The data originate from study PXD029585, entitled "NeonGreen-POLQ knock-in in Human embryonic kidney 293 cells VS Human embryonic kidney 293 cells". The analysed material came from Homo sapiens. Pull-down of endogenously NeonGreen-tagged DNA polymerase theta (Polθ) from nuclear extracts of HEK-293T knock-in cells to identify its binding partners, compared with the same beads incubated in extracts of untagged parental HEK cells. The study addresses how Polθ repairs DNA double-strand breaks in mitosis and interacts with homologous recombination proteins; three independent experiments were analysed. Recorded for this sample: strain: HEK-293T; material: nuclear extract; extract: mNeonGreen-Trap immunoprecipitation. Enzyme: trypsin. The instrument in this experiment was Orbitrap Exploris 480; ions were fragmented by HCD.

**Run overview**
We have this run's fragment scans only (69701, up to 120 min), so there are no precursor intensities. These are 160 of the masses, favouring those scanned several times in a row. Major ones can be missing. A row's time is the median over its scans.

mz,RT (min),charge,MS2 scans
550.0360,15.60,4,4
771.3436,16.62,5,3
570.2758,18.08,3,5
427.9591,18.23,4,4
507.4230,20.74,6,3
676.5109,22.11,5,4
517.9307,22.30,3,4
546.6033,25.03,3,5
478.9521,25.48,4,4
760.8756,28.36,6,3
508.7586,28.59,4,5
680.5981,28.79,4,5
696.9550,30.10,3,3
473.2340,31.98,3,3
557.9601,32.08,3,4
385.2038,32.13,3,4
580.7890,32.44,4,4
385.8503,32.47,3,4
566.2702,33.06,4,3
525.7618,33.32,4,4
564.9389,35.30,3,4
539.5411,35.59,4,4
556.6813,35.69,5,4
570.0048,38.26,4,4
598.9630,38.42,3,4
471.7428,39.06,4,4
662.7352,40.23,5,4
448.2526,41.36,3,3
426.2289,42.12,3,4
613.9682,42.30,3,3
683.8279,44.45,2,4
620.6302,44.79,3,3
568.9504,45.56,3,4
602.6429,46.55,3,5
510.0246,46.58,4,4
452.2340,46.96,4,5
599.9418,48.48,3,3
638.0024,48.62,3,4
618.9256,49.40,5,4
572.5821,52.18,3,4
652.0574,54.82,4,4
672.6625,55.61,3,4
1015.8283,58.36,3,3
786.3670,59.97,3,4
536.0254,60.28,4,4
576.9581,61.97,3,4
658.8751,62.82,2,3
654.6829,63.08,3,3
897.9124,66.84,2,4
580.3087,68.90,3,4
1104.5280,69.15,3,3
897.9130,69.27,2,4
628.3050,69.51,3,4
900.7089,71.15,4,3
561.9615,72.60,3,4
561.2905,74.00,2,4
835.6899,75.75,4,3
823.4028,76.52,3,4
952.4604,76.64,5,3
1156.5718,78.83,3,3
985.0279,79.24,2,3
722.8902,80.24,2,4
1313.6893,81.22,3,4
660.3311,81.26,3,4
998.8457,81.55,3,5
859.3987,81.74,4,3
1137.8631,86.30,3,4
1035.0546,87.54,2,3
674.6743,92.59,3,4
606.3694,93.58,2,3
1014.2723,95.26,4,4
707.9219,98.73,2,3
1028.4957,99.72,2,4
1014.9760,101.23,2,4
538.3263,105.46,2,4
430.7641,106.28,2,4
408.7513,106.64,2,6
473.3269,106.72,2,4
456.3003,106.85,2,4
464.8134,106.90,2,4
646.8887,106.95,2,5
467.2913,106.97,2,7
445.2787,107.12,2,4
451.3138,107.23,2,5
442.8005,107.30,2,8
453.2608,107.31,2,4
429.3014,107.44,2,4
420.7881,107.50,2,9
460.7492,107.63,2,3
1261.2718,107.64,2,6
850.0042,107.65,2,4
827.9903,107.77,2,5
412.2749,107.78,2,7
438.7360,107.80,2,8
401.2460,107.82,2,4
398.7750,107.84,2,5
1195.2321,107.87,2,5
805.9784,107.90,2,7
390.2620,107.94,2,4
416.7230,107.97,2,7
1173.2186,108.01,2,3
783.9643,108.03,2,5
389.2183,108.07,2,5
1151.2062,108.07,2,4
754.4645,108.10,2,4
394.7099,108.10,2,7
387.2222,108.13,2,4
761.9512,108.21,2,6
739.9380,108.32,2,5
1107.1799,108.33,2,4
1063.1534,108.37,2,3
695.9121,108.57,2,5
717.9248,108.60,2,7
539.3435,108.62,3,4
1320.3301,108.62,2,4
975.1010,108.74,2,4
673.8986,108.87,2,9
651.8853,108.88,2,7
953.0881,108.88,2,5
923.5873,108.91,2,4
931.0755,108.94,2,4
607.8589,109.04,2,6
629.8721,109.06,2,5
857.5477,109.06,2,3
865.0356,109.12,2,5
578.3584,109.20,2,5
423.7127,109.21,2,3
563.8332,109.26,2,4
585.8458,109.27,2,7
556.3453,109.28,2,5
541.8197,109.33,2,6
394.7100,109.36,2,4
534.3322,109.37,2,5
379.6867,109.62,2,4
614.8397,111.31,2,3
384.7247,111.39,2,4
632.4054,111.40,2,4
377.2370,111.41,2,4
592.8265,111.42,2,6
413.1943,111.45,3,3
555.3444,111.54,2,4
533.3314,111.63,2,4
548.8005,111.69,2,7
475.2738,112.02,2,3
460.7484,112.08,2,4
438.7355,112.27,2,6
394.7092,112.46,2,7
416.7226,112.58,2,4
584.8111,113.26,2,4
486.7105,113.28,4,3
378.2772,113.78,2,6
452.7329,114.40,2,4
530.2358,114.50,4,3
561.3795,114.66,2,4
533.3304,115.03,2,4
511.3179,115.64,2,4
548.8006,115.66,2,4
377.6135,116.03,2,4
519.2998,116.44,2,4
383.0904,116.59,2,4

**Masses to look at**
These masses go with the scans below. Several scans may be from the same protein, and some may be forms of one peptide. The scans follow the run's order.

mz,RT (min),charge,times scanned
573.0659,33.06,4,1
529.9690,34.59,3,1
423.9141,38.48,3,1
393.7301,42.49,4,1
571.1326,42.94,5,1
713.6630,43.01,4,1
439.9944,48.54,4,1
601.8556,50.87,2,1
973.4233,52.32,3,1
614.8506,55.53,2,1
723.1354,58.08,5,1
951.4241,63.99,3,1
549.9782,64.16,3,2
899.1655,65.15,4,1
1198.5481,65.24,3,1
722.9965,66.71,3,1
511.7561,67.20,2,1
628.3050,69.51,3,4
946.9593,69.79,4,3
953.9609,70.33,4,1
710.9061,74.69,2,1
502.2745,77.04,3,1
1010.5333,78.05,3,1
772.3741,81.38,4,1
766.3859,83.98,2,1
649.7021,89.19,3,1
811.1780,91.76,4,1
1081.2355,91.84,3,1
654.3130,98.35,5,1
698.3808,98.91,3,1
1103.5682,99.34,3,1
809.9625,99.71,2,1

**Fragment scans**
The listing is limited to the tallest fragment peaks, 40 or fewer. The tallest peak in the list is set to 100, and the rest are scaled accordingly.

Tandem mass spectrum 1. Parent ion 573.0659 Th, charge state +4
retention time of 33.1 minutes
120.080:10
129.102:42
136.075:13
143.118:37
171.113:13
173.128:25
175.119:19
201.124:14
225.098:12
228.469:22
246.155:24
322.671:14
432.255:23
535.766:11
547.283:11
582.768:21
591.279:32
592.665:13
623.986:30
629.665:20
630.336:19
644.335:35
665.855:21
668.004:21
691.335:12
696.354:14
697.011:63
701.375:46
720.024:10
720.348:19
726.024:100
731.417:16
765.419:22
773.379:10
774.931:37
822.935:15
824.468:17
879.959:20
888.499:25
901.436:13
Matched peaks:
ion	m/z
y1 +R	175.12
y2 +A	246.16
y15 2+	731.42
y16 2+ +S	774.93
y17 2+ +V	824.47
y19 2+ +GA	888.50
y19 3+	592.67
b2 +GL	171.11
a2	143.12
Suggested sequence: GLGTGQGAVSGPPRKPPGTVAGTAR
Confidence in the match: high
Source protein: Menin (MEN1, O00255)
Likely interfering peptide: GPRPSGDKEEQPLQEPDSGLR, 4+, precursor 573.79. Ions: y4 432.26, y5 547.28, y6 644.34, y7 773.38, y8 901.44

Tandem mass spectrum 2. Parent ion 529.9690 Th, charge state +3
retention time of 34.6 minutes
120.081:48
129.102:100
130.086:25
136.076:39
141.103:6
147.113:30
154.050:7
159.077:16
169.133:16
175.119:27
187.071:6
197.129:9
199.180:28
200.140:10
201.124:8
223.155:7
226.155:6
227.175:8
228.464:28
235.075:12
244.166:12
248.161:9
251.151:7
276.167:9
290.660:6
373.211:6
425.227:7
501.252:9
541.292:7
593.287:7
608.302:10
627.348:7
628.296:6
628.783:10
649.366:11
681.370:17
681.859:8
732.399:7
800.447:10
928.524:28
Matched peaks:
ion	m/z
y1 +K	147.11
y2 +T	248.16
y6	732.40
y8 +PV	928.52
y12 2+	681.37
b2 +LL	227.18
y1-H2O	129.10
y1-NH3	130.09
y5-H2O 2+	276.17
y12-CH4SO 2+	649.37
a2	199.18
imm(Y)	136.08
Suggested sequence: LLSM[Oxidation]AKPVYHAITK
Confidence in the match: high
Source protein: U5 small nuclear ribonucleoprotein 200 kDa helicase (SNRNP200, O75643)

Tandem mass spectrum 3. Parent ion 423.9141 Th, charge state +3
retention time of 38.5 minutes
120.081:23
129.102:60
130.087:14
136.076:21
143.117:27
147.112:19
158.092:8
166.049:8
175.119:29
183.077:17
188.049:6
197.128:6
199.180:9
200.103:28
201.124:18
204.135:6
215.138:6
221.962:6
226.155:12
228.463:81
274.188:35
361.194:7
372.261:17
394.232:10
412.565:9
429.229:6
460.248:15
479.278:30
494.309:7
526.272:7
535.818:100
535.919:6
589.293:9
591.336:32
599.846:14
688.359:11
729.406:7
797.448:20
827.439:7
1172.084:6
Matched peaks:
ion	m/z
y1 +R	175.12
y2 +V	274.19
y4 +GE	460.25
y5 +E	589.29
y6 +V	688.36
y8 2+ +LR	479.28
y9 2+ +L	535.82
y10 2+ +Q	599.85
b2 +AQ	200.10
y1-NH3	158.09
y7-NH3	827.44
y10-NH3 2+	591.34
b2-NH3	183.08
Suggested sequence: AQLLRVEGEVR
Confidence in the match: very high
Source protein: NLR family member X1 (NLRX1, Q86UT6)

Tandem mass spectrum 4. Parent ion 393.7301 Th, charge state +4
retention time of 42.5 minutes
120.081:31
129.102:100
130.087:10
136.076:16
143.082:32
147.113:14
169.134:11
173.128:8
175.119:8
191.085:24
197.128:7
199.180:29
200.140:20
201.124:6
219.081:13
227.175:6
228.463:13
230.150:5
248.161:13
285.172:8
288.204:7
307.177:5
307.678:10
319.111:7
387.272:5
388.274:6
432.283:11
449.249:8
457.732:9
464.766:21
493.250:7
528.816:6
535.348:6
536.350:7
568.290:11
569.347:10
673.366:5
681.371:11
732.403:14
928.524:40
Compared with scan 2, the neutral mass is about 15.99 Da lighter. Recurring here: scan 2's b2, y1, y2, y6 and y8. Shifted by that mass, divided by the ion's charge: scan 2's y12 2+ to 673.37.
Matched peaks:
ion	m/z
y1 +K	147.11
y2 +T	248.16
y4 +AI	432.28
y5 +H	569.35
y5 2+	285.17
y6 +Y	732.40
y8 +PV	928.52
y8 2+	464.77
y9 2+ +K	528.82
y12 2+ +SMA	673.37
y12 3+	449.25
b2 +LL	227.18
y1-H2O	129.10
y1-NH3	130.09
y2-H2O	230.15
a2	199.18
internal-PVYHA	568.29
internal-PVYHAI	681.37
imm(Y)	136.08
Suggested sequence: LLSMAKPVYHAITK
Confidence in the match: very high
Source protein: U5 small nuclear ribonucleoprotein 200 kDa helicase (SNRNP200, O75643)

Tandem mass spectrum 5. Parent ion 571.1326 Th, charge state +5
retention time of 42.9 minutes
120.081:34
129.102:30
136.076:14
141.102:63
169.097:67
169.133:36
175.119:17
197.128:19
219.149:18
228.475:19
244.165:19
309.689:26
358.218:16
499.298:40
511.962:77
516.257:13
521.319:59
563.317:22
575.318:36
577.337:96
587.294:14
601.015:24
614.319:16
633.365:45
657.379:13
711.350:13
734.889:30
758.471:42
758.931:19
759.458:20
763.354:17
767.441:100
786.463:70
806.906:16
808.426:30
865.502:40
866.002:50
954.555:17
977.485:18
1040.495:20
Matched peaks:
ion	m/z
y1 +R	175.12
y15 2+	767.44
y15 3+	511.96
y17 2+ +PV	865.50
y17 3+	577.34
y18 3+ +A	601.02
y19 3+ +P	633.37
b5	521.32
b6 2+ +P	309.69
b7 2+ +P	358.22
b8 +A	786.46
b10 +PA	954.56
y15-NH3 2+	758.93
a8	758.47
internal-PA-CO	141.10
internal-PA	169.10
internal-PV-CO	169.13
internal-PV	197.13
y17 2+ isotope	866.00
Suggested sequence: RPLPGPPAPAPAPVPAARPPPPAPGPRPR
Confidence in the match: high
Source protein: Tigger transposable element-derived protein 5 (TIGD5, Q53EQ6)

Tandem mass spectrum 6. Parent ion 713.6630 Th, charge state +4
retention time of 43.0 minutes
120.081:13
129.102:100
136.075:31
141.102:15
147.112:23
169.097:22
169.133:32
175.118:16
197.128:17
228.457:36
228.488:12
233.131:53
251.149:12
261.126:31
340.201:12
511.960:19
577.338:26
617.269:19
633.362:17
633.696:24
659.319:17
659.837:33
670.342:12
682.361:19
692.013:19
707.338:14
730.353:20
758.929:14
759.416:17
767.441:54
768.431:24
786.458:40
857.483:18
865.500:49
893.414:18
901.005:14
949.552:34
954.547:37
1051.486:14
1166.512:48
Same neutral mass as scan 5, at another charge and at about the same time. Shared peaks include scan 5's b8, b10, y1, y15 2+, y15 3+, y17 2+, y17 3+ and y19 3+.
Matched peaks:
ion	m/z
y1 +R	175.12
y6 2+	340.20
y15 2+	767.44
y15 3+	511.96
y17 2+ +PV	865.50
y17 3+	577.34
y18 2+ +A	901.01
y19 2+ +P	949.55
y19 3+	633.36
b8	786.46
b10 +PA	954.55
b18 2+	857.48
y15-NH3 2+	758.93
y19 3+ isotope	633.70
Suggested sequence: RPLPGPPAPAPAPVPAARPPPPAPGPRPR
Confidence in the match: high
Source protein: Tigger transposable element-derived protein 5 (TIGD5, Q53EQ6)

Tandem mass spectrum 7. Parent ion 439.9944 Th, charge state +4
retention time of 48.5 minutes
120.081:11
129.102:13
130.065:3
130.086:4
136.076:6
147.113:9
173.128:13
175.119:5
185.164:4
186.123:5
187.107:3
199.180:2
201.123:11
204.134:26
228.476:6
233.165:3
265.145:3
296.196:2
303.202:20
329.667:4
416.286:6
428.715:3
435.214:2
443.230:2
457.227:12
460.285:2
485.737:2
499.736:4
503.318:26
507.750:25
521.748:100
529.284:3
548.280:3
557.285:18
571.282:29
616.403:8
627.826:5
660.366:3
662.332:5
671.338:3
Matched peaks:
ion	m/z
y1 +K	147.11
y2 +G	204.13
y3 +V	303.20
y4 +L	416.29
y5 +S	503.32
y6 +L	616.40
b4	529.28
b4 2+	265.15
b5 2+ +E	329.67
b7 2+ +PT	428.72
b8 2+ +G	457.23
b9 2+ +E	521.75
b10 2+ +V	571.28
b11 2+ +L	627.83
b12 2+ +S	671.34
y1-H2O	129.10
y1-NH3	130.09
y2-H2O	186.12
y2-NH3	187.11
b12-H2O 2+	662.33
internal-LS-CO	173.13
internal-LS	201.12
Suggested sequence: TRRDEPTGEVLSLVGK
Confidence in the match: very high
Source protein: U5 small nuclear ribonucleoprotein 200 kDa helicase (SNRNP200, O75643)

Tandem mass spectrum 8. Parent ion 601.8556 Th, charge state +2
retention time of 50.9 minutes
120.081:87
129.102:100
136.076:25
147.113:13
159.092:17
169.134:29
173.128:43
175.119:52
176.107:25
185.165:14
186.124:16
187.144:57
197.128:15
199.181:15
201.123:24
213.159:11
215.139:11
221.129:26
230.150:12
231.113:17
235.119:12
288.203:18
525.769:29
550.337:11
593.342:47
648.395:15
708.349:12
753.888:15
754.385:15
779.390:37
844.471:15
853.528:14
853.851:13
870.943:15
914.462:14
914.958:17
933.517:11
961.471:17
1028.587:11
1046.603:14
Matched peaks:
ion	m/z
y1 +R	175.12
y9	933.52
y10 +L	1046.60
b8	844.47
b10 +LA	1028.59
p-NH3 2+	593.34
Suggested sequence: RLASMATLLAR
Confidence in the match: high
Source protein: 28S rRNA (cytosine-C(5))-methyltransferase (NSUN5, Q96P11)

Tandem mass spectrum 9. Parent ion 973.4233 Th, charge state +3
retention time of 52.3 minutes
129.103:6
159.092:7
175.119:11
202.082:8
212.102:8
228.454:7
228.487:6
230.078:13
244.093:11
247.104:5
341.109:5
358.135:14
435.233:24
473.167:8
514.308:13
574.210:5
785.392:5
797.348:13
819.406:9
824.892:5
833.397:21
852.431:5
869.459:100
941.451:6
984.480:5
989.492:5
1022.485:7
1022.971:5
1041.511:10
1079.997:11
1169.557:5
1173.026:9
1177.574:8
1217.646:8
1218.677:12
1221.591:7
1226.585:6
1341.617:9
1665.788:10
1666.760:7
Matched peaks:
ion	m/z
y1 +R	175.12
y4 +PNK	514.31
y8	869.46
y8 2+	435.23
y9 +D	984.48
y10 +G	1041.51
y11 +Q	1169.56
y12 +G	1226.59
y13 +S[Formyl]	1341.62
y16 +PNL	1665.79
y16 2+	833.40
y19 2+ +YTN	1022.49
y20 2+ +D	1080.00
y21 2+ +W	1173.03
b2 +ND	230.08
b3 +Q	358.14
b4 +D	473.17
b5 +T	574.21
y8-NH3	852.43
y16-NH3 2+	824.89
b3-NH3	341.11
a2	202.08
internal-NP	212.10
internal-DQ	244.09
imm(W)	159.09
Suggested sequence: NDQDTWDYTNPNLS[Formyl]GQGDPGSNPNKR
Confidence in the match: high
Source protein: Heterogeneous nuclear ribonucleoprotein L (HNRNPL, P14866)

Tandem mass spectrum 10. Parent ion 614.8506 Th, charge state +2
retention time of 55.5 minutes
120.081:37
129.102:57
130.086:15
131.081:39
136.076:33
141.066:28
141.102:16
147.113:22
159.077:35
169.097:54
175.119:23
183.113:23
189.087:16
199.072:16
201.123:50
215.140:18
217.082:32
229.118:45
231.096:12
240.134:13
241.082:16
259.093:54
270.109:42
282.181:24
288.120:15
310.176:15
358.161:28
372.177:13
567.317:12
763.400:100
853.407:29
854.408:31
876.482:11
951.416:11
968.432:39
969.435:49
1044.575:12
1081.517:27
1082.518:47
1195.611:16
Matched peaks:
ion	m/z
y1 +R	175.12
y6	763.40
y7 +L	876.48
y9 +PA	1044.58
b3 +LAP	282.18
Suggested sequence: LAPALPAWPHR
Confidence in the match: high
Source protein: 28S rRNA (cytosine-C(5))-methyltransferase (NSUN5, Q96P11)
Likely interfering peptide: ASEVEEILDGNDEKYK, 3+, precursor 613.63. Ions: y1 147.11, b2 159.08, b3 288.12, y2 310.18, y4 567.32, y7 853.41, y8 968.43, y9 1081.52

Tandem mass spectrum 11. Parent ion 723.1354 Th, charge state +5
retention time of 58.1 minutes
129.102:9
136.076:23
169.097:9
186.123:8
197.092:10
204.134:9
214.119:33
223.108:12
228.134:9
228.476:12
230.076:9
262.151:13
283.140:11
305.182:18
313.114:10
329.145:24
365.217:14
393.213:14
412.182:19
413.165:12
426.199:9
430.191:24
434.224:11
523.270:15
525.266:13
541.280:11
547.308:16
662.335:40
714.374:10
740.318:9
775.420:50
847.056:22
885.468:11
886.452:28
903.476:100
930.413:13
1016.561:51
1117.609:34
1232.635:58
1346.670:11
Matched peaks:
ion	m/z
y2 +SR	262.15
y6	740.32
b2 +LN	228.13
y7-NH3 2+	426.20
imm(Y)	136.08
Suggested sequence: LNVCVSKQPAIM[Oxidation]PGQSYGLEDGSCSYKDFSESR
Confidence in the match: low
Source protein: Heterogeneous nuclear ribonucleoprotein L (HNRNPL, P14866), if the peptide is right
Likely interfering peptide: VNDTIQIDLETGK, 2+, precursor 723.38. Ions: y2 204.13, b2 214.12, y3 305.18, b3 329.15, b4 430.19, y4 434.22, y5 547.31, y6 662.34, y7 775.42, y8 903.48, y9 1016.56, y10 1117.61, y11 1232.64

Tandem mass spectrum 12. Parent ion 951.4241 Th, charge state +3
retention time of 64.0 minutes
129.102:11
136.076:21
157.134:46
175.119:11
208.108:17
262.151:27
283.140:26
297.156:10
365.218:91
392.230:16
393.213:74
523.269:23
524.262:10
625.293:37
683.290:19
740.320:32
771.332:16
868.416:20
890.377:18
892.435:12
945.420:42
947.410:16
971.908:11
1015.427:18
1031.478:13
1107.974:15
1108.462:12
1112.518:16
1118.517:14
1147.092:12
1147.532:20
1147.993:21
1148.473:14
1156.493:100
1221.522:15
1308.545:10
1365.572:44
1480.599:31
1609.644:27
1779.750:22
Matched peaks:
ion	m/z
y1 +R	175.12
y2 +S	262.15
y5 +FSE	625.29
y6 +D	740.32
y7 +K	868.42
y8 +Y	1031.48
y9 +S	1118.52
y10 +C	1221.52
y11 +S	1308.55
y12 +G	1365.57
y12 2+	683.29
y13 +D	1480.60
y14 +E	1609.64
y16 +GL	1779.75
y16 2+	890.38
y17 2+ +Y	971.91
y18 2+ +S	1015.43
y20 2+ +GQ	1107.97
y21 2+ +P	1156.49
b3 +QPA	297.16
b2-H2O	208.11
b4-H2O	392.23
b4-NH3	393.21
b5-H2O	523.27
b9-H2O	892.44
b11-H2O	1112.52
p-H2O 3+	945.42
internal-PGQ	283.14
imm(Y)	136.08
Suggested sequence: QPAIMPGQSYGLEDGSCSYKDFSESR
Confidence in the match: very high
Source protein: Heterogeneous nuclear ribonucleoprotein L (HNRNPL, P14866)

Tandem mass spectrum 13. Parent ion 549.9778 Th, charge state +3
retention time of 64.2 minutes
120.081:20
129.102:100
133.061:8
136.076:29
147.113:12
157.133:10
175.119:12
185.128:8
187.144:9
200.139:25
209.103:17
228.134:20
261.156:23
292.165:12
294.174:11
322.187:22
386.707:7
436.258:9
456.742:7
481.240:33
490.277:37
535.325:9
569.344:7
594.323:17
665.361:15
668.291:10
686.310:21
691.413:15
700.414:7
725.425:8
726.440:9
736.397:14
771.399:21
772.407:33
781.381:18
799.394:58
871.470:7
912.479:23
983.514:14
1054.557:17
Matched peaks:
ion	m/z
y1 +K	147.11
y4 +AAF	436.26
y5 +V	535.33
y7 +GV	691.41
b2 +AH	209.10
b3 +I	322.19
b5 +PA	490.28
b7 +PL	700.41
y1-H2O	129.10
imm(F)	120.08
Suggested sequence: AHIPAPLEQGVVAAFK
Confidence in the match: very high
Source protein: Tigger transposable element-derived protein 5 (TIGD5, Q53EQ6)

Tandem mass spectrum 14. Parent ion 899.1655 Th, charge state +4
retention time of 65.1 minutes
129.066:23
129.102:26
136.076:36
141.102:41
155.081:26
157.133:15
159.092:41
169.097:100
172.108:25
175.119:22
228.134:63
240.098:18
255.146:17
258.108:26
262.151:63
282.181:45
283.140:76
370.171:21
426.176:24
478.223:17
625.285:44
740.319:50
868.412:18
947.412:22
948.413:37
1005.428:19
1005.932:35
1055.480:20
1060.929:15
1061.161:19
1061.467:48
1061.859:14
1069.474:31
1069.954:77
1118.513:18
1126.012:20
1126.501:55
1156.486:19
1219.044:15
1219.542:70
Matched peaks:
ion	m/z
y1 +R	175.12
y2 +S	262.15
y4 +SE	478.22
y5 +F	625.29
y6 +D	740.32
y7 +K	868.41
y9 +SY	1118.51
y21 2+	1156.49
y29 3+	1055.48
b2 +LN	228.13
internal-PAI	282.18
internal-PGQ	283.14
internal-PGQS	370.17
imm(Y)	136.08
Suggested sequence: LNVCVS[Dehydrated]KQPAIM[Oxidation]PGQSYGLEDGSCSYKDFSESR
Confidence in the match: very low
Source protein: Heterogeneous nuclear ribonucleoprotein L (HNRNPL, P14866), if the peptide is right

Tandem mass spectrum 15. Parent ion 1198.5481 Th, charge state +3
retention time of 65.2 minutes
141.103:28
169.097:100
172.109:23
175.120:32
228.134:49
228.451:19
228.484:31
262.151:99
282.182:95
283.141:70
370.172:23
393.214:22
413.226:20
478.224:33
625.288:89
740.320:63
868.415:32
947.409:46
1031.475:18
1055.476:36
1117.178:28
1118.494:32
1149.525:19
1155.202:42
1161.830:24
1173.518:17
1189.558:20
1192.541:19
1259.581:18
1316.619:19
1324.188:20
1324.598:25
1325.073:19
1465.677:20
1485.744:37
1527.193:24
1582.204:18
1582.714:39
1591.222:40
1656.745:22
Matched peaks:
ion	m/z
y1 +R	175.12
y2 +S	262.15
y4 +SE	478.22
y5 +F	625.29
y6 +D	740.32
y7 +K	868.42
y8 +Y	1031.48
y9 +S	1118.49
y29 2+	1582.71
b2 +LN	228.13
p-H2O 3+	1192.54
internal-PAI	282.18
internal-PGQ	283.14
internal-PGQS	370.17
Suggested sequence: LNVCVS[Dehydrated]KQPAIM[Oxidation]PGQSYGLEDGSCSYKDFSESR
Confidence in the match: very low
Alternative assignments: LNVCVSKQPAIM[Oxidation]PGQS[Dehydrated]YGLEDGSCSYKDFSESR [very low]; LNVCVSKQPAIM[Oxidation]PGQSYGLEDGS[Dehydrated]CSYKDFSESR [very low]; LNVCVSKQPAIM[Oxidation]PGQSYGLED[Dehydrated]GSCSYKDFSESR [very low]
Source protein: Heterogeneous nuclear ribonucleoprotein L (HNRNPL, P14866), if the peptide is right

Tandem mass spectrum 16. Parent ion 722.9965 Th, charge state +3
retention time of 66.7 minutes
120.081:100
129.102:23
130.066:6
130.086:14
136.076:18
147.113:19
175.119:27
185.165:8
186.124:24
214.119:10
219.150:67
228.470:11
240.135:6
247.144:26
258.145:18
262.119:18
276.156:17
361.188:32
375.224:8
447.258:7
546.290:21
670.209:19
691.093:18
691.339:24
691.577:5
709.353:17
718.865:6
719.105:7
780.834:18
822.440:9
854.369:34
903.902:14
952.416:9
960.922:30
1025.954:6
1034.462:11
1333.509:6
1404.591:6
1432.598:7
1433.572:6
Matched peaks:
ion	m/z
y1 +K	147.11
y2 +E	276.16
y3 +V	375.22
y5 +GN	546.29
y6 +Y	709.35
y7 +L	822.44
y1-H2O	129.10
y1-NH3	130.09
y2-H2O	258.15
y2-NH3 2+	130.07
y6-H2O	691.34
internal-VFN	361.19
imm(F)	120.08
imm(Y)	136.08
Suggested sequence: M[Oxidation]NCDRVFNVFCLYGNVEK
Confidence in the match: high
Source protein: Heterogeneous nuclear ribonucleoprotein L (HNRNPL, P14866)

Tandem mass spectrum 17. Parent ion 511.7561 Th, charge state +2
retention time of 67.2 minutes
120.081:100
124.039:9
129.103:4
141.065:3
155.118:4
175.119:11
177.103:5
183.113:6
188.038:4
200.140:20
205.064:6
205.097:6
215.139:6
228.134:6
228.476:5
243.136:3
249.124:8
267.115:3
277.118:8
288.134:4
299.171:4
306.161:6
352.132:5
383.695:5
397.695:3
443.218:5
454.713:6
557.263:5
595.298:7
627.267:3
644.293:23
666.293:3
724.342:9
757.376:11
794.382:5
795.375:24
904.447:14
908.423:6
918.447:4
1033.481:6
Matched peaks:
ion	m/z
y1 +R	175.12
y4 +WFS	595.30
y5 +E	724.34
y6 +A	795.38
b2 +NL	228.13
b3 +A	299.17
a2	200.14
imm(F)	120.08
Suggested sequence: NLAEWFSR
Confidence in the match: very high
Source protein: NLR family member X1 (NLRX1, Q86UT6)

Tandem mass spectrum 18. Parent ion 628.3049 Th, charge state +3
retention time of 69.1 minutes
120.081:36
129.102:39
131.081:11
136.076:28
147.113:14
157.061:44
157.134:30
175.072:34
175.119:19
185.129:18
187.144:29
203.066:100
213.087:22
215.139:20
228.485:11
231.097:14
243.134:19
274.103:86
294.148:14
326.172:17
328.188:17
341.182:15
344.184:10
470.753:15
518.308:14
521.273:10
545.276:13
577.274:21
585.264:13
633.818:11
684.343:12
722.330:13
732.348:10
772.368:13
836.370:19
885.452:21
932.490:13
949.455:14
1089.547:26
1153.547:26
Matched peaks:
ion	m/z
y1 +K	147.11
y2 +M[Oxidation]	294.15
y5 +HYQ	722.33
y6 +N	836.37
y7 +L	949.46
y9 +GF	1153.55
y9 2+	577.27
y10 2+ +L	633.82
y11 2+ +T	684.34
b2 +SD	203.07
b3 +A	274.10
y1-H2O	129.10
y4-CH4SO	521.27
y6-CH4SO	772.37
y7-CH4SO	885.45
y9-CH4SO	1089.55
y9-CH4SO 2+	545.28
a2	175.07
internal-AL-CO	157.13
internal-AL	185.13
internal-TL-CO	187.14
internal-ET-H2O	213.09
internal-TL	215.14
internal-ET	231.10
internal-LE	243.13
internal-LET-H2O	326.17
internal-LET	344.18
imm(F)	120.08
imm(Y)	136.08
Suggested sequence: SDALETLGFLNHYQM[Oxidation]K
Confidence in the match: very high
Source protein: Heterogeneous nuclear ribonucleoprotein L (HNRNPL, P14866)

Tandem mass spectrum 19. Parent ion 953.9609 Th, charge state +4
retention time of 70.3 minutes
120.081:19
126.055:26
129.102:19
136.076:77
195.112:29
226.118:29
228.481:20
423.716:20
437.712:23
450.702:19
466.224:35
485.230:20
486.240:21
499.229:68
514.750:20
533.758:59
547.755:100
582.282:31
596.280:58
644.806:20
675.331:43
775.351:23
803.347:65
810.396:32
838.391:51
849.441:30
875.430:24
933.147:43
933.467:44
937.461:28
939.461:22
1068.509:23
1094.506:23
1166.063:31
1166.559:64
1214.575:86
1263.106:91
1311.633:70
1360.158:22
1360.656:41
Matched peaks:
ion	m/z
y6	675.33
y7 +Y	838.39
y8 +V	937.46
y9 +M	1068.51
y21 2+	1166.06
y22 2+ +P	1214.58
y23 2+ +P	1263.11
y24 2+ +P	1311.63
y25 2+ +P	1360.16
y26 3+ +P	939.46
b7	803.35
b8 2+ +P	450.70
b9 2+ +P	499.23
b10 +P	1094.51
b10 2+	547.76
b11 2+ +P	596.28
b12 2+ +P	644.81
y1-H2O	129.10
a7	775.35
internal-PP	195.11
internal-PQ	226.12
imm(Y)	136.08
y21 2+ isotope	1166.56
y25 2+ isotope	1360.66
Suggested sequence: YGPQYGHPPPPPPPPEYGPHADSPVLMVYGLDQS[Formyl]K
Confidence in the match: very low
Source protein: Heterogeneous nuclear ribonucleoprotein L (HNRNPL, P14866), if the peptide is right

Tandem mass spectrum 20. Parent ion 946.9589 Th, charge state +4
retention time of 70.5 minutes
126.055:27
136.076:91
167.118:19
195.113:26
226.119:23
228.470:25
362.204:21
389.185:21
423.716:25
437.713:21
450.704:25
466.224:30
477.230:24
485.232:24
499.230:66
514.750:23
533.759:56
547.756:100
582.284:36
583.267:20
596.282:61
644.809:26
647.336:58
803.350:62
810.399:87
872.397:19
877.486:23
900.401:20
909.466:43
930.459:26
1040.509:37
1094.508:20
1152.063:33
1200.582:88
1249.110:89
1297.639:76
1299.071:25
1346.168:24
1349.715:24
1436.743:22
Matched peaks:
ion	m/z
y3 +QSK	362.20
y4 +D	477.23
y6 +GL	647.34
y7 +Y	810.40
y8 +V	909.47
y9 +M	1040.51
y12 +PVL	1349.72
y13 +S	1436.74
y21 2+	1152.06
y22 2+ +P	1200.58
y23 2+ +P	1249.11
y24 2+ +P	1297.64
y25 2+ +P	1346.17
b7	803.35
b8 +P	900.40
b8 2+	450.70
b9 2+ +P	499.23
b10 +P	1094.51
b10 2+	547.76
b11 2+ +P	596.28
b12 2+ +P	644.81
internal-PP-CO	167.12
internal-PP	195.11
internal-PQ	226.12
internal-PQY	389.19
internal-PQYGH	583.27
imm(Y)	136.08
Suggested sequence: YGPQYGHPPPPPPPPEYGPHADSPVLMVYGLDQSK
Confidence in the match: high
Source protein: Heterogeneous nuclear ribonucleoprotein L (HNRNPL, P14866)

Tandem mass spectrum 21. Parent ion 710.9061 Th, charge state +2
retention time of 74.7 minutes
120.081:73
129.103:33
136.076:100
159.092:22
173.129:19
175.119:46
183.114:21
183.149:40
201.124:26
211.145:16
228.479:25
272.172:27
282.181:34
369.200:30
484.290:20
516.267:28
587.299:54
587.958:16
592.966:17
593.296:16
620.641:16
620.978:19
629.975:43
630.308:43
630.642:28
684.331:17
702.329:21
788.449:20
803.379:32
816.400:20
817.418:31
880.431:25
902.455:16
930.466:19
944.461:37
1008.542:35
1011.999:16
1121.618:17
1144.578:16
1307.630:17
Matched peaks:
ion	m/z
y8	788.45
y10 +GY	1008.54
y11 +L	1121.62
b2 +VT	201.12
y1-H2O	129.10
b2-H2O	183.11
b3-H2O	282.18
a2	173.13
imm(Y)	136.08
Suggested sequence: VTVLGYGLLTADAK
Confidence in the match: high
Source protein: DNA annealing helicase and endonuclease ZRANB3 (ZRANB3, Q5FWF4)
Likely interfering peptide: LRVDFADTEHRYQQQYLQPLPLTHYELVTDAFGHR, 6+, precursor 710.36. Ions: y1 175.12, y3 369.20, b4 484.29, y4 516.27, y6 702.33, y7 803.38, b7 817.42, y10 1144.58, y11 1307.63

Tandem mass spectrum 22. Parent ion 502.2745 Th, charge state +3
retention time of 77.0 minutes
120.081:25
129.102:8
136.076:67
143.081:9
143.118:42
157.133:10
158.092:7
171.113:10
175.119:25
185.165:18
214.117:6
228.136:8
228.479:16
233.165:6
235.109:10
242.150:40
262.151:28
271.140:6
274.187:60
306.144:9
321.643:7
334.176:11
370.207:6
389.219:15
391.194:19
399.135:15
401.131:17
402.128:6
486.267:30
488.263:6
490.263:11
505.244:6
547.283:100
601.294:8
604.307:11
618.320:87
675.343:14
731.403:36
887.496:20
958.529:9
Matched peaks:
ion	m/z
y1 +R	175.12
y2 +S	262.15
y3 +E	391.19
y4 +V	490.26
y7 +LAG	731.40
b2 +GL	171.11
b3 +Y	334.18
b6 +AAA	547.28
b7 +A	618.32
b8 +G	675.34
b10 +VL	887.50
b11 +A	958.53
y1-NH3	158.09
y6-NH3	601.29
a2	143.12
internal-AA	143.08
internal-AAA	214.12
internal-AGV	228.14
internal-YA	235.11
internal-LAG	242.15
internal-AAAG	271.14
internal-YAA	306.14
imm(Y)	136.08
Suggested sequence: GLYAAAAGVLAGVESR
Confidence in the match: very high
Source protein: 28S rRNA (cytosine-C(5))-methyltransferase (NSUN5, Q96P11)

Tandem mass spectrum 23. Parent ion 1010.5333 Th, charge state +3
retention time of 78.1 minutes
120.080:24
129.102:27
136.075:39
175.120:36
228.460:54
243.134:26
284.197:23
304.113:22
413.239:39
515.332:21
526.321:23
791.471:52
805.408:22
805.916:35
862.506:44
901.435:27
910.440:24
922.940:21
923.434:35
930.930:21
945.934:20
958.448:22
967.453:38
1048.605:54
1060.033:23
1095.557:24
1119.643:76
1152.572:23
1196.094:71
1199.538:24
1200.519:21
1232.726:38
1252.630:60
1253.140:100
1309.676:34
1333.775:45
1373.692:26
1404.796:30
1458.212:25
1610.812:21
Matched peaks:
ion	m/z
y1 +R	175.12
y4 +NLL	515.33
y17 2+	1060.03
y18 2+ +A	1095.56
y19 2+ +N	1152.57
y20 2+ +S	1196.09
y21 2+ +I	1252.63
y23 2+ +EI	1373.69
b3 +GLI	284.20
b4 +E	413.24
b5 +I	526.32
imm(Y)	136.08
y21 2+ isotope	1253.14
Suggested sequence: GLIEIISNAAEYENIPIRHHEDNLLR
Confidence in the match: high
Source protein: U5 small nuclear ribonucleoprotein 200 kDa helicase (SNRNP200, O75643)

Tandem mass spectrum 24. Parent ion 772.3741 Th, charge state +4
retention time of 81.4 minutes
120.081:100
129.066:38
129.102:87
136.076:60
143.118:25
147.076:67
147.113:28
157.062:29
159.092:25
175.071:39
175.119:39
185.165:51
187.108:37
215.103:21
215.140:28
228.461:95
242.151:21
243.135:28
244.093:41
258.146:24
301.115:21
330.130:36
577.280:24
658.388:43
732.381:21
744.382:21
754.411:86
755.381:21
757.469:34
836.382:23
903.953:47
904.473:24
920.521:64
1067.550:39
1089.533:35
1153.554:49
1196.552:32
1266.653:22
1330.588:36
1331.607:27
Compared with scan 18, this peptide measures about 1203.57 Da heavier. Recurring here: that scan's y1, y6, y9 and y9 2+.
Matched peaks:
ion	m/z
y1 +K	147.11
y6	836.38
y9 +GFL	1153.55
y9 2+	577.28
y10 +L	1266.65
b2 +SS	175.07
y1-H2O	129.10
b2-H2O	157.06
b3-H2O	244.09
b4-H2O	301.12
a2	147.08
internal-SGL	258.15
imm(F)	120.08
imm(Y)	136.08
imm(W)	159.09
Suggested sequence: SSSGLLEWESKSDALETLGFLNHYQM[Oxidation]K
Confidence in the match: low
Source protein: Heterogeneous nuclear ribonucleoprotein L (HNRNPL, P14866), if the peptide is right

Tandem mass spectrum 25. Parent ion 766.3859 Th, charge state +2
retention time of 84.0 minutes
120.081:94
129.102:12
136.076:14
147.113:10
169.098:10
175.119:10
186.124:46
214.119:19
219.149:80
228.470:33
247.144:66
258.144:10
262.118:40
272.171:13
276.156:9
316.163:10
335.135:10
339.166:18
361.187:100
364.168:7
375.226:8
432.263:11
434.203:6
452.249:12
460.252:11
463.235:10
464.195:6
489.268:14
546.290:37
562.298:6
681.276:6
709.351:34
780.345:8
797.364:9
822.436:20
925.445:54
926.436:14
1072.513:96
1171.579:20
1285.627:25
Relative to scan 16, the neutral mass is about 635.21 Da lighter. Shared peaks include scan 16's y1, y2, y3, y5, y6 and y7.
Matched peaks:
ion	m/z
y1 +K	147.11
y2 +E	276.16
y3 +V	375.23
y4 +N	489.27
y5 +G	546.29
y6 +Y	709.35
y7 +L	822.44
y8 +C	925.45
y9 +F	1072.51
y10 +V	1171.58
y11 +N	1285.63
b2 +VF	247.14
b3 +N	361.19
b4 +V	460.25
y1-H2O	129.10
y2-H2O	258.14
a2	219.15
a4	432.26
internal-NV-CO	186.12
internal-NV	214.12
internal-FN	262.12
internal-YGN	335.14
internal-FCL	364.17
internal-YGNV	434.20
internal-VFCL	463.24
internal-NVFC	464.20
imm(F)	120.08
imm(Y)	136.08
Suggested sequence: VFNVFCLYGNVEK
Confidence in the match: very high
Source protein: Heterogeneous nuclear ribonucleoprotein L (HNRNPL, P14866)

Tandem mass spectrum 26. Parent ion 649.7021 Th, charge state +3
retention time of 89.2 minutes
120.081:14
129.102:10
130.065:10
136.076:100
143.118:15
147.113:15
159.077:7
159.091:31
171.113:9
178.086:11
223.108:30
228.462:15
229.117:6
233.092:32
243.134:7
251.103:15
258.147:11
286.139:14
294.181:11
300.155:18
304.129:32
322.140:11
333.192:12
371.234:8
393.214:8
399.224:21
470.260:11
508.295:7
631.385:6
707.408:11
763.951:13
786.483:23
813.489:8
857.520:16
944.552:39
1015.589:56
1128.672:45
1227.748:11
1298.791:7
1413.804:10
Matched peaks:
ion	m/z
y1 +K	147.11
y7	786.48
y8 +A	857.52
y9 +S	944.55
y10 +A	1015.59
y10 2+	508.30
y11 +I	1128.67
y12 +V	1227.75
y14 +DA	1413.80
y14 2+	707.41
y15 2+ +L	763.95
y16 2+ +V	813.49
b2 +YS	251.10
b3 +A	322.14
y1-H2O	129.10
y2-H2O	258.15
b2-H2O	233.09
b3-H2O	304.13
a2	223.11
internal-AV-CO	143.12
internal-SA	159.08
internal-AV	171.11
internal-LD	229.12
internal-DAV	286.14
internal-LDA	300.16
internal-AVLD	399.22
imm(Y)	136.08
Suggested sequence: YSAVLDAVIASAGLLRAEK
Confidence in the match: very high
Source protein: 28S rRNA (cytosine-C(5))-methyltransferase (NSUN5, Q96P11)

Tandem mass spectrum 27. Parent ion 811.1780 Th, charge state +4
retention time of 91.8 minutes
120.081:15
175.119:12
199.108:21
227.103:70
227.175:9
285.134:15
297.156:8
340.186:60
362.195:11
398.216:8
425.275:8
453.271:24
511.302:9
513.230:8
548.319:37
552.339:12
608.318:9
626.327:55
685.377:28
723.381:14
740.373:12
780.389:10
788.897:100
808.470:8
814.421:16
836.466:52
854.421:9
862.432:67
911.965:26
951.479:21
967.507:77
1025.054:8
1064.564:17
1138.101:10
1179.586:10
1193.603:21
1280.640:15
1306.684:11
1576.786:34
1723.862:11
Matched peaks:
ion	m/z
y1 +R	175.12
y4 +PLY	548.32
y5 +H	685.38
y6 +E	814.42
y7 +H	951.48
y9 +DL	1179.59
y10 +T	1280.64
y12 2+ +AQ	740.37
y13 +P	1576.79
y13 2+	788.90
y14 +F	1723.86
y14 2+	862.43
y15 2+ +V	911.97
y15 3+	608.32
y17 2+ +LL	1025.05
y19 2+ +PE	1138.10
b2 +HF	285.13
b3 +L	398.22
b4 +L	511.30
b5 +D	626.33
b6 +P	723.38
b6 2+	362.20
b7 +L	836.47
b8 +M	967.51
b9 +P	1064.56
b10 +E	1193.60
b11 +L	1306.68
y13-NH3 2+	780.39
a7	808.47
internal-PE-CO	199.11
internal-PE	227.10
internal-LL	227.18
internal-PAQ	297.16
internal-PEL	340.19
internal-PELL	453.27
internal-PAQTD	513.23
internal-PELLV	552.34
imm(F)	120.08
Suggested sequence: HFLLDPLMPELLVFPAQTDLHEHPLYR
Confidence in the match: very high
Source protein: 28S rRNA (cytosine-C(5))-methyltransferase (NSUN5, Q96P11)

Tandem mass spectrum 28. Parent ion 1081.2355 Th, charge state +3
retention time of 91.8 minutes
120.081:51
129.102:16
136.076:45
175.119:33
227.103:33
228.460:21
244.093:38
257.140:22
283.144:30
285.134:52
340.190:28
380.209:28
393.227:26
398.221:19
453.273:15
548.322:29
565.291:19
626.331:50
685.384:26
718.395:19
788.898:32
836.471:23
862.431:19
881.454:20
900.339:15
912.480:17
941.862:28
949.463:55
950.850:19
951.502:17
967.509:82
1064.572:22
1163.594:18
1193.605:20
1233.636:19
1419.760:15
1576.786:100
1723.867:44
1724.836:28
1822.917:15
The same neutral mass as scan 27, in a different charge state and at about the same time. The peaks in common include scan 27's b10, y1, y4, y5, y13, y13 2+, y14 and y14 2+.
Matched peaks:
ion	m/z
y1 +R	175.12
y4 +PLY	548.32
y5 +H	685.38
y13	1576.79
y13 2+	788.90
y14 +F	1723.87
y14 2+	862.43
y15 +V	1822.92
b2 +HF	285.13
b3 +L	398.22
b5 +LD	626.33
b7 +PL	836.47
b8 +M	967.51
b9 +P	1064.57
b10 +E	1193.61
b12 +LL	1419.76
b3-H2O	380.21
a2	257.14
internal-PE	227.10
internal-PEL	340.19
internal-PELL	453.27
imm(F)	120.08
imm(Y)	136.08
Suggested sequence: HFLLDPLMPELLVFPAQTDLHEHPLYR
Confidence in the match: very high
Source protein: 28S rRNA (cytosine-C(5))-methyltransferase (NSUN5, Q96P11)

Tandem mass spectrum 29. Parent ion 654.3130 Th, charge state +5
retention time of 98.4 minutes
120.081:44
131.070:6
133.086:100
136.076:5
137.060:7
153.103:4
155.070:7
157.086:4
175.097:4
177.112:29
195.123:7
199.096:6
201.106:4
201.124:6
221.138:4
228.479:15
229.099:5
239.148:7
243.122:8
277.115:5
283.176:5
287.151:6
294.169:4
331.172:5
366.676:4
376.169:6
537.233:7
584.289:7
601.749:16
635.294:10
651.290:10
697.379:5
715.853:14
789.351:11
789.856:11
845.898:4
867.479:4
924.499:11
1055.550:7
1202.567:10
Matched peaks:
ion	m/z
y5	584.29
y6 +L	697.38
y8 +GL	867.48
y9 +G	924.50
y10 +M	1055.55
y13 2+ +PMF	715.85
b2 +RH	294.17
b5 +PDE	635.29
b6 2+ +P	366.68
b9 2+ +PED	537.23
b10 2+ +E	601.75
b11 2+ +V	651.29
b13 2+ +FE	789.35
b14 2+ +L	845.90
internal-FPM	376.17
imm(F)	120.08
b13 2+ isotope	789.86
Suggested sequence: RHPDEPPEDEVFELFPMFMGGLLSAHNR
Confidence in the match: very high
Source protein: NLR family member X1 (NLRX1, Q86UT6)

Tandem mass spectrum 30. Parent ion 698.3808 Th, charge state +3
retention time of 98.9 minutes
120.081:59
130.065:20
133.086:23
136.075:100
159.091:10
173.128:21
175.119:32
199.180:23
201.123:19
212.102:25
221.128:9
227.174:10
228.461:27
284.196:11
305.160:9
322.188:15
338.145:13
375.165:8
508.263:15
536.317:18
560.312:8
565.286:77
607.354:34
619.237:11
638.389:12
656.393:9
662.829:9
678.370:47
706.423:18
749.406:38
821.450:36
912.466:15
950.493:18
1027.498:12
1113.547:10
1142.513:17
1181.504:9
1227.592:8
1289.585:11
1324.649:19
Matched peaks:
ion	m/z
y1 +R	175.12
y4 +TFL	536.32
y5 +A	607.35
y6 +V	706.42
y7 +D	821.45
y8 +E	950.49
y9 +Y	1113.55
y10 +N	1227.59
y11 +P	1324.65
y11 2+	662.83
b2 +LI	227.17
b3 +G	284.20
b7	656.39
b7-H2O	638.39
a2	199.18
internal-LS-CO	173.13
internal-LS	201.12
internal-PN	212.10
internal-PNY	375.17
internal-PNYED	619.24
imm(F)	120.08
imm(Y)	136.08
Suggested sequence: LIGLSATLPNYEDVATFLR
Confidence in the match: very high
Source protein: U5 small nuclear ribonucleoprotein 200 kDa helicase (SNRNP200, O75643)

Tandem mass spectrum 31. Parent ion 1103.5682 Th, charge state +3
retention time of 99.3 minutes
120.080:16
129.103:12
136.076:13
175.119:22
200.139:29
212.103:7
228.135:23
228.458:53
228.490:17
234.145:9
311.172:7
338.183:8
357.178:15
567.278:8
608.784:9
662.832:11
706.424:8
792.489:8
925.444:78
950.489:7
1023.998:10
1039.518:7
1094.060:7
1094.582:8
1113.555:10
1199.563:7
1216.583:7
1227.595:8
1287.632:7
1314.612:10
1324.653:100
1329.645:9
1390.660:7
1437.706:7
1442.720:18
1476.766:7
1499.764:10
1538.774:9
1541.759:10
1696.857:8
Against scan 30, this peptide measures about 1215.56 Da heavier. The peaks in common include scan 30's y1, y6, y8, y9, y10, y11 and y11 2+. Shifted by that mass: scan 30's b2 to 1442.72 (b12 here), b3 to 1499.76 (b13 here).
Matched peaks:
ion	m/z
y1 +R	175.12
y6	706.42
y8 +ED	950.49
y9 +Y	1113.56
y10 +N	1227.60
y11 +P	1324.65
y11 2+	662.83
y13 +TL	1538.77
y15 +SA	1696.86
y26 2+	1476.77
b2 +NI	228.14
b3 +E	357.18
b10	1216.58
b10 2+	608.78
b11 +L	1329.65
b12 +I	1442.72
b13 +G	1499.76
b26 2+	1437.71
a2	200.14
internal-PN	212.10
imm(F)	120.08
imm(Y)	136.08
Suggested sequence: NIEMTQEDVRLIGLSATLPNYEDVATFLR
Confidence in the match: very high
Source protein: U5 small nuclear ribonucleoprotein 200 kDa helicase (SNRNP200, O75643)

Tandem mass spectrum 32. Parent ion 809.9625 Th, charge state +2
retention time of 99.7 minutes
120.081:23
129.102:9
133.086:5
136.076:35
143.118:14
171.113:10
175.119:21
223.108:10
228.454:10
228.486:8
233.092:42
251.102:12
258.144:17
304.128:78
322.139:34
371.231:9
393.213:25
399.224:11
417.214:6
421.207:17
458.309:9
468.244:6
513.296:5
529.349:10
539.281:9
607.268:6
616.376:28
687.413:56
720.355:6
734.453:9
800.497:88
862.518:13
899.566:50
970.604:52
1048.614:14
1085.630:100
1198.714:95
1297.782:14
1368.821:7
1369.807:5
Relative to scan 26, this peptide measures about 328.17 Da lighter. Shared peaks include that scan's b2 and b3. Shifted by that mass: scan 26's y7 to 458.31 (y4 here), y8 to 529.35 (y5 here), y9 to 616.38 (y6 here), y10 to 687.41 (y7 here), y11 to 800.50 (y8 here).
Matched peaks:
ion	m/z
y1 +R	175.12
y4 +GLL	458.31
y5 +A	529.35
y6 +S	616.38
y7 +A	687.41
y8 +I	800.50
y9 +V	899.57
y10 +A	970.60
y11 +D	1085.63
y12 +L	1198.71
y13 +V	1297.78
y14 +A	1368.82
b2 +YS	251.10
b3 +A	322.14
b4 +V	421.21
b7 +LDA	720.36
b2-H2O	233.09
b3-H2O	304.13
a2	223.11
a4	393.21
internal-AV-CO	143.12
internal-AV	171.11
internal-SAV	258.14
internal-SAVL	371.23
internal-AVLD	399.22
imm(Y)	136.08
Suggested sequence: YSAVLDAVIASAGLLR
Confidence in the match: very high
Source protein: 28S rRNA (cytosine-C(5))-methyltransferase (NSUN5, Q96P11)

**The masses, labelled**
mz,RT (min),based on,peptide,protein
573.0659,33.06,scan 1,GLGTGQGAVSGPPRKPPGTVAGTAR,MEN1
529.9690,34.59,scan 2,LLSM[Oxidation]AKPVYHAITK,SNRNP200
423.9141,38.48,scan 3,AQLLRVEGEVR,NLRX1
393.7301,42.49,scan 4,LLSMAKPVYHAITK,SNRNP200
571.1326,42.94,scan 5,RPLPGPPAPAPAPVPAARPPPPAPGPRPR,TIGD5
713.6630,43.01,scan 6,RPLPGPPAPAPAPVPAARPPPPAPGPRPR,TIGD5
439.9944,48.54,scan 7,TRRDEPTGEVLSLVGK,SNRNP200
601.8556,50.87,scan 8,RLASMATLLAR,NSUN5
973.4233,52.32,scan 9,NDQDTWDYTNPNLS[Formyl]GQGDPGSNPNKR,HNRNPL
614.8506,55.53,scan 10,LAPALPAWPHR,NSUN5
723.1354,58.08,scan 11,LNVCVSKQPAIM[Oxidation]PGQSYGLEDGSCSYKDFSESR (uncertain),"HNRNPL, if the peptide is right"
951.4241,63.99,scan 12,QPAIMPGQSYGLEDGSCSYKDFSESR,HNRNPL
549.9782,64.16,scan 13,AHIPAPLEQGVVAAFK,TIGD5
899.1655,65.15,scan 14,LNVCVS[Dehydrated]KQPAIM[Oxidation]PGQSYGLEDGSCSYKDFSESR (only a guess),"HNRNPL, if the peptide is right"
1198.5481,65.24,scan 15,LNVCVS[Dehydrated]KQPAIM[Oxidation]PGQSYGLEDGSCSYKDFSESR (only a guess),"HNRNPL, if the peptide is right"
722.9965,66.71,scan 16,M[Oxidation]NCDRVFNVFCLYGNVEK,HNRNPL
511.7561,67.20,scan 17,NLAEWFSR,NLRX1
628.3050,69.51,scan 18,SDALETLGFLNHYQM[Oxidation]K,HNRNPL
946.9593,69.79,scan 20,YGPQYGHPPPPPPPPEYGPHADSPVLMVYGLDQSK,HNRNPL
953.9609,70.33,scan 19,YGPQYGHPPPPPPPPEYGPHADSPVLMVYGLDQS[Formyl]K (only a guess),"HNRNPL, if the peptide is right"
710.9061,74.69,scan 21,VTVLGYGLLTADAK,ZRANB3
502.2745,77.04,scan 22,GLYAAAAGVLAGVESR,NSUN5
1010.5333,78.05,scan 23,GLIEIISNAAEYENIPIRHHEDNLLR,SNRNP200
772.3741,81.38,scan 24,SSSGLLEWESKSDALETLGFLNHYQM[Oxidation]K (uncertain),"HNRNPL, if the peptide is right"
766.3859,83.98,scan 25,VFNVFCLYGNVEK,HNRNPL
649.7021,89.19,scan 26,YSAVLDAVIASAGLLRAEK,NSUN5
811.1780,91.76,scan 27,HFLLDPLMPELLVFPAQTDLHEHPLYR,NSUN5
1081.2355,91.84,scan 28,HFLLDPLMPELLVFPAQTDLHEHPLYR,NSUN5
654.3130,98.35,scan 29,RHPDEPPEDEVFELFPMFMGGLLSAHNR,NLRX1
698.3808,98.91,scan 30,LIGLSATLPNYEDVATFLR,SNRNP200
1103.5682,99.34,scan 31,NIEMTQEDVRLIGLSATLPNYEDVATFLR,SNRNP200
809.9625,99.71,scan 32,YSAVLDAVIASAGLLR,NSUN5

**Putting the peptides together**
- Scans 2, 4, 7, 23, 30 and 31: 5 peptides of U5 small nuclear ribonucleoprotein 200 kDa helicase (SNRNP200, O75643). These scans cover residues 31-46, 638-666, 1539-1552 and 1844-1869 of its 2136 residues.
- Scans 3, 17 and 29: 3 peptides of NLR family member X1 (NLRX1, Q86UT6). These scans cover residues 85-92, 609-636 and 954-964 of its 975 residues.
- Scans 5, 6 and 13: 2 peptides of Tigger transposable element-derived protein 5 (TIGD5, Q53EQ6). These scans cover residues 17-45 and 411-426 of its 642 residues.
- Scans 8, 10, 22, 26, 27, 28 and 32: 6 peptides of 28S rRNA (cytosine-C(5))-methyltransferase (NSUN5, Q96P11). These scans cover residues 2-17, 46-64, 178-204, 263-273 and 383-393 of its 429 residues.
- Scans 9, 12, 16, 18, 20 and 25: 6 peptides of Heterogeneous nuclear ribonucleoprotein L (HNRNPL, P14866). These scans cover residues 278-303, 359-411, 456-481 and 553-568 of its 589 residues. Scans 11, 14, 15, 19 and 24 may belong here too.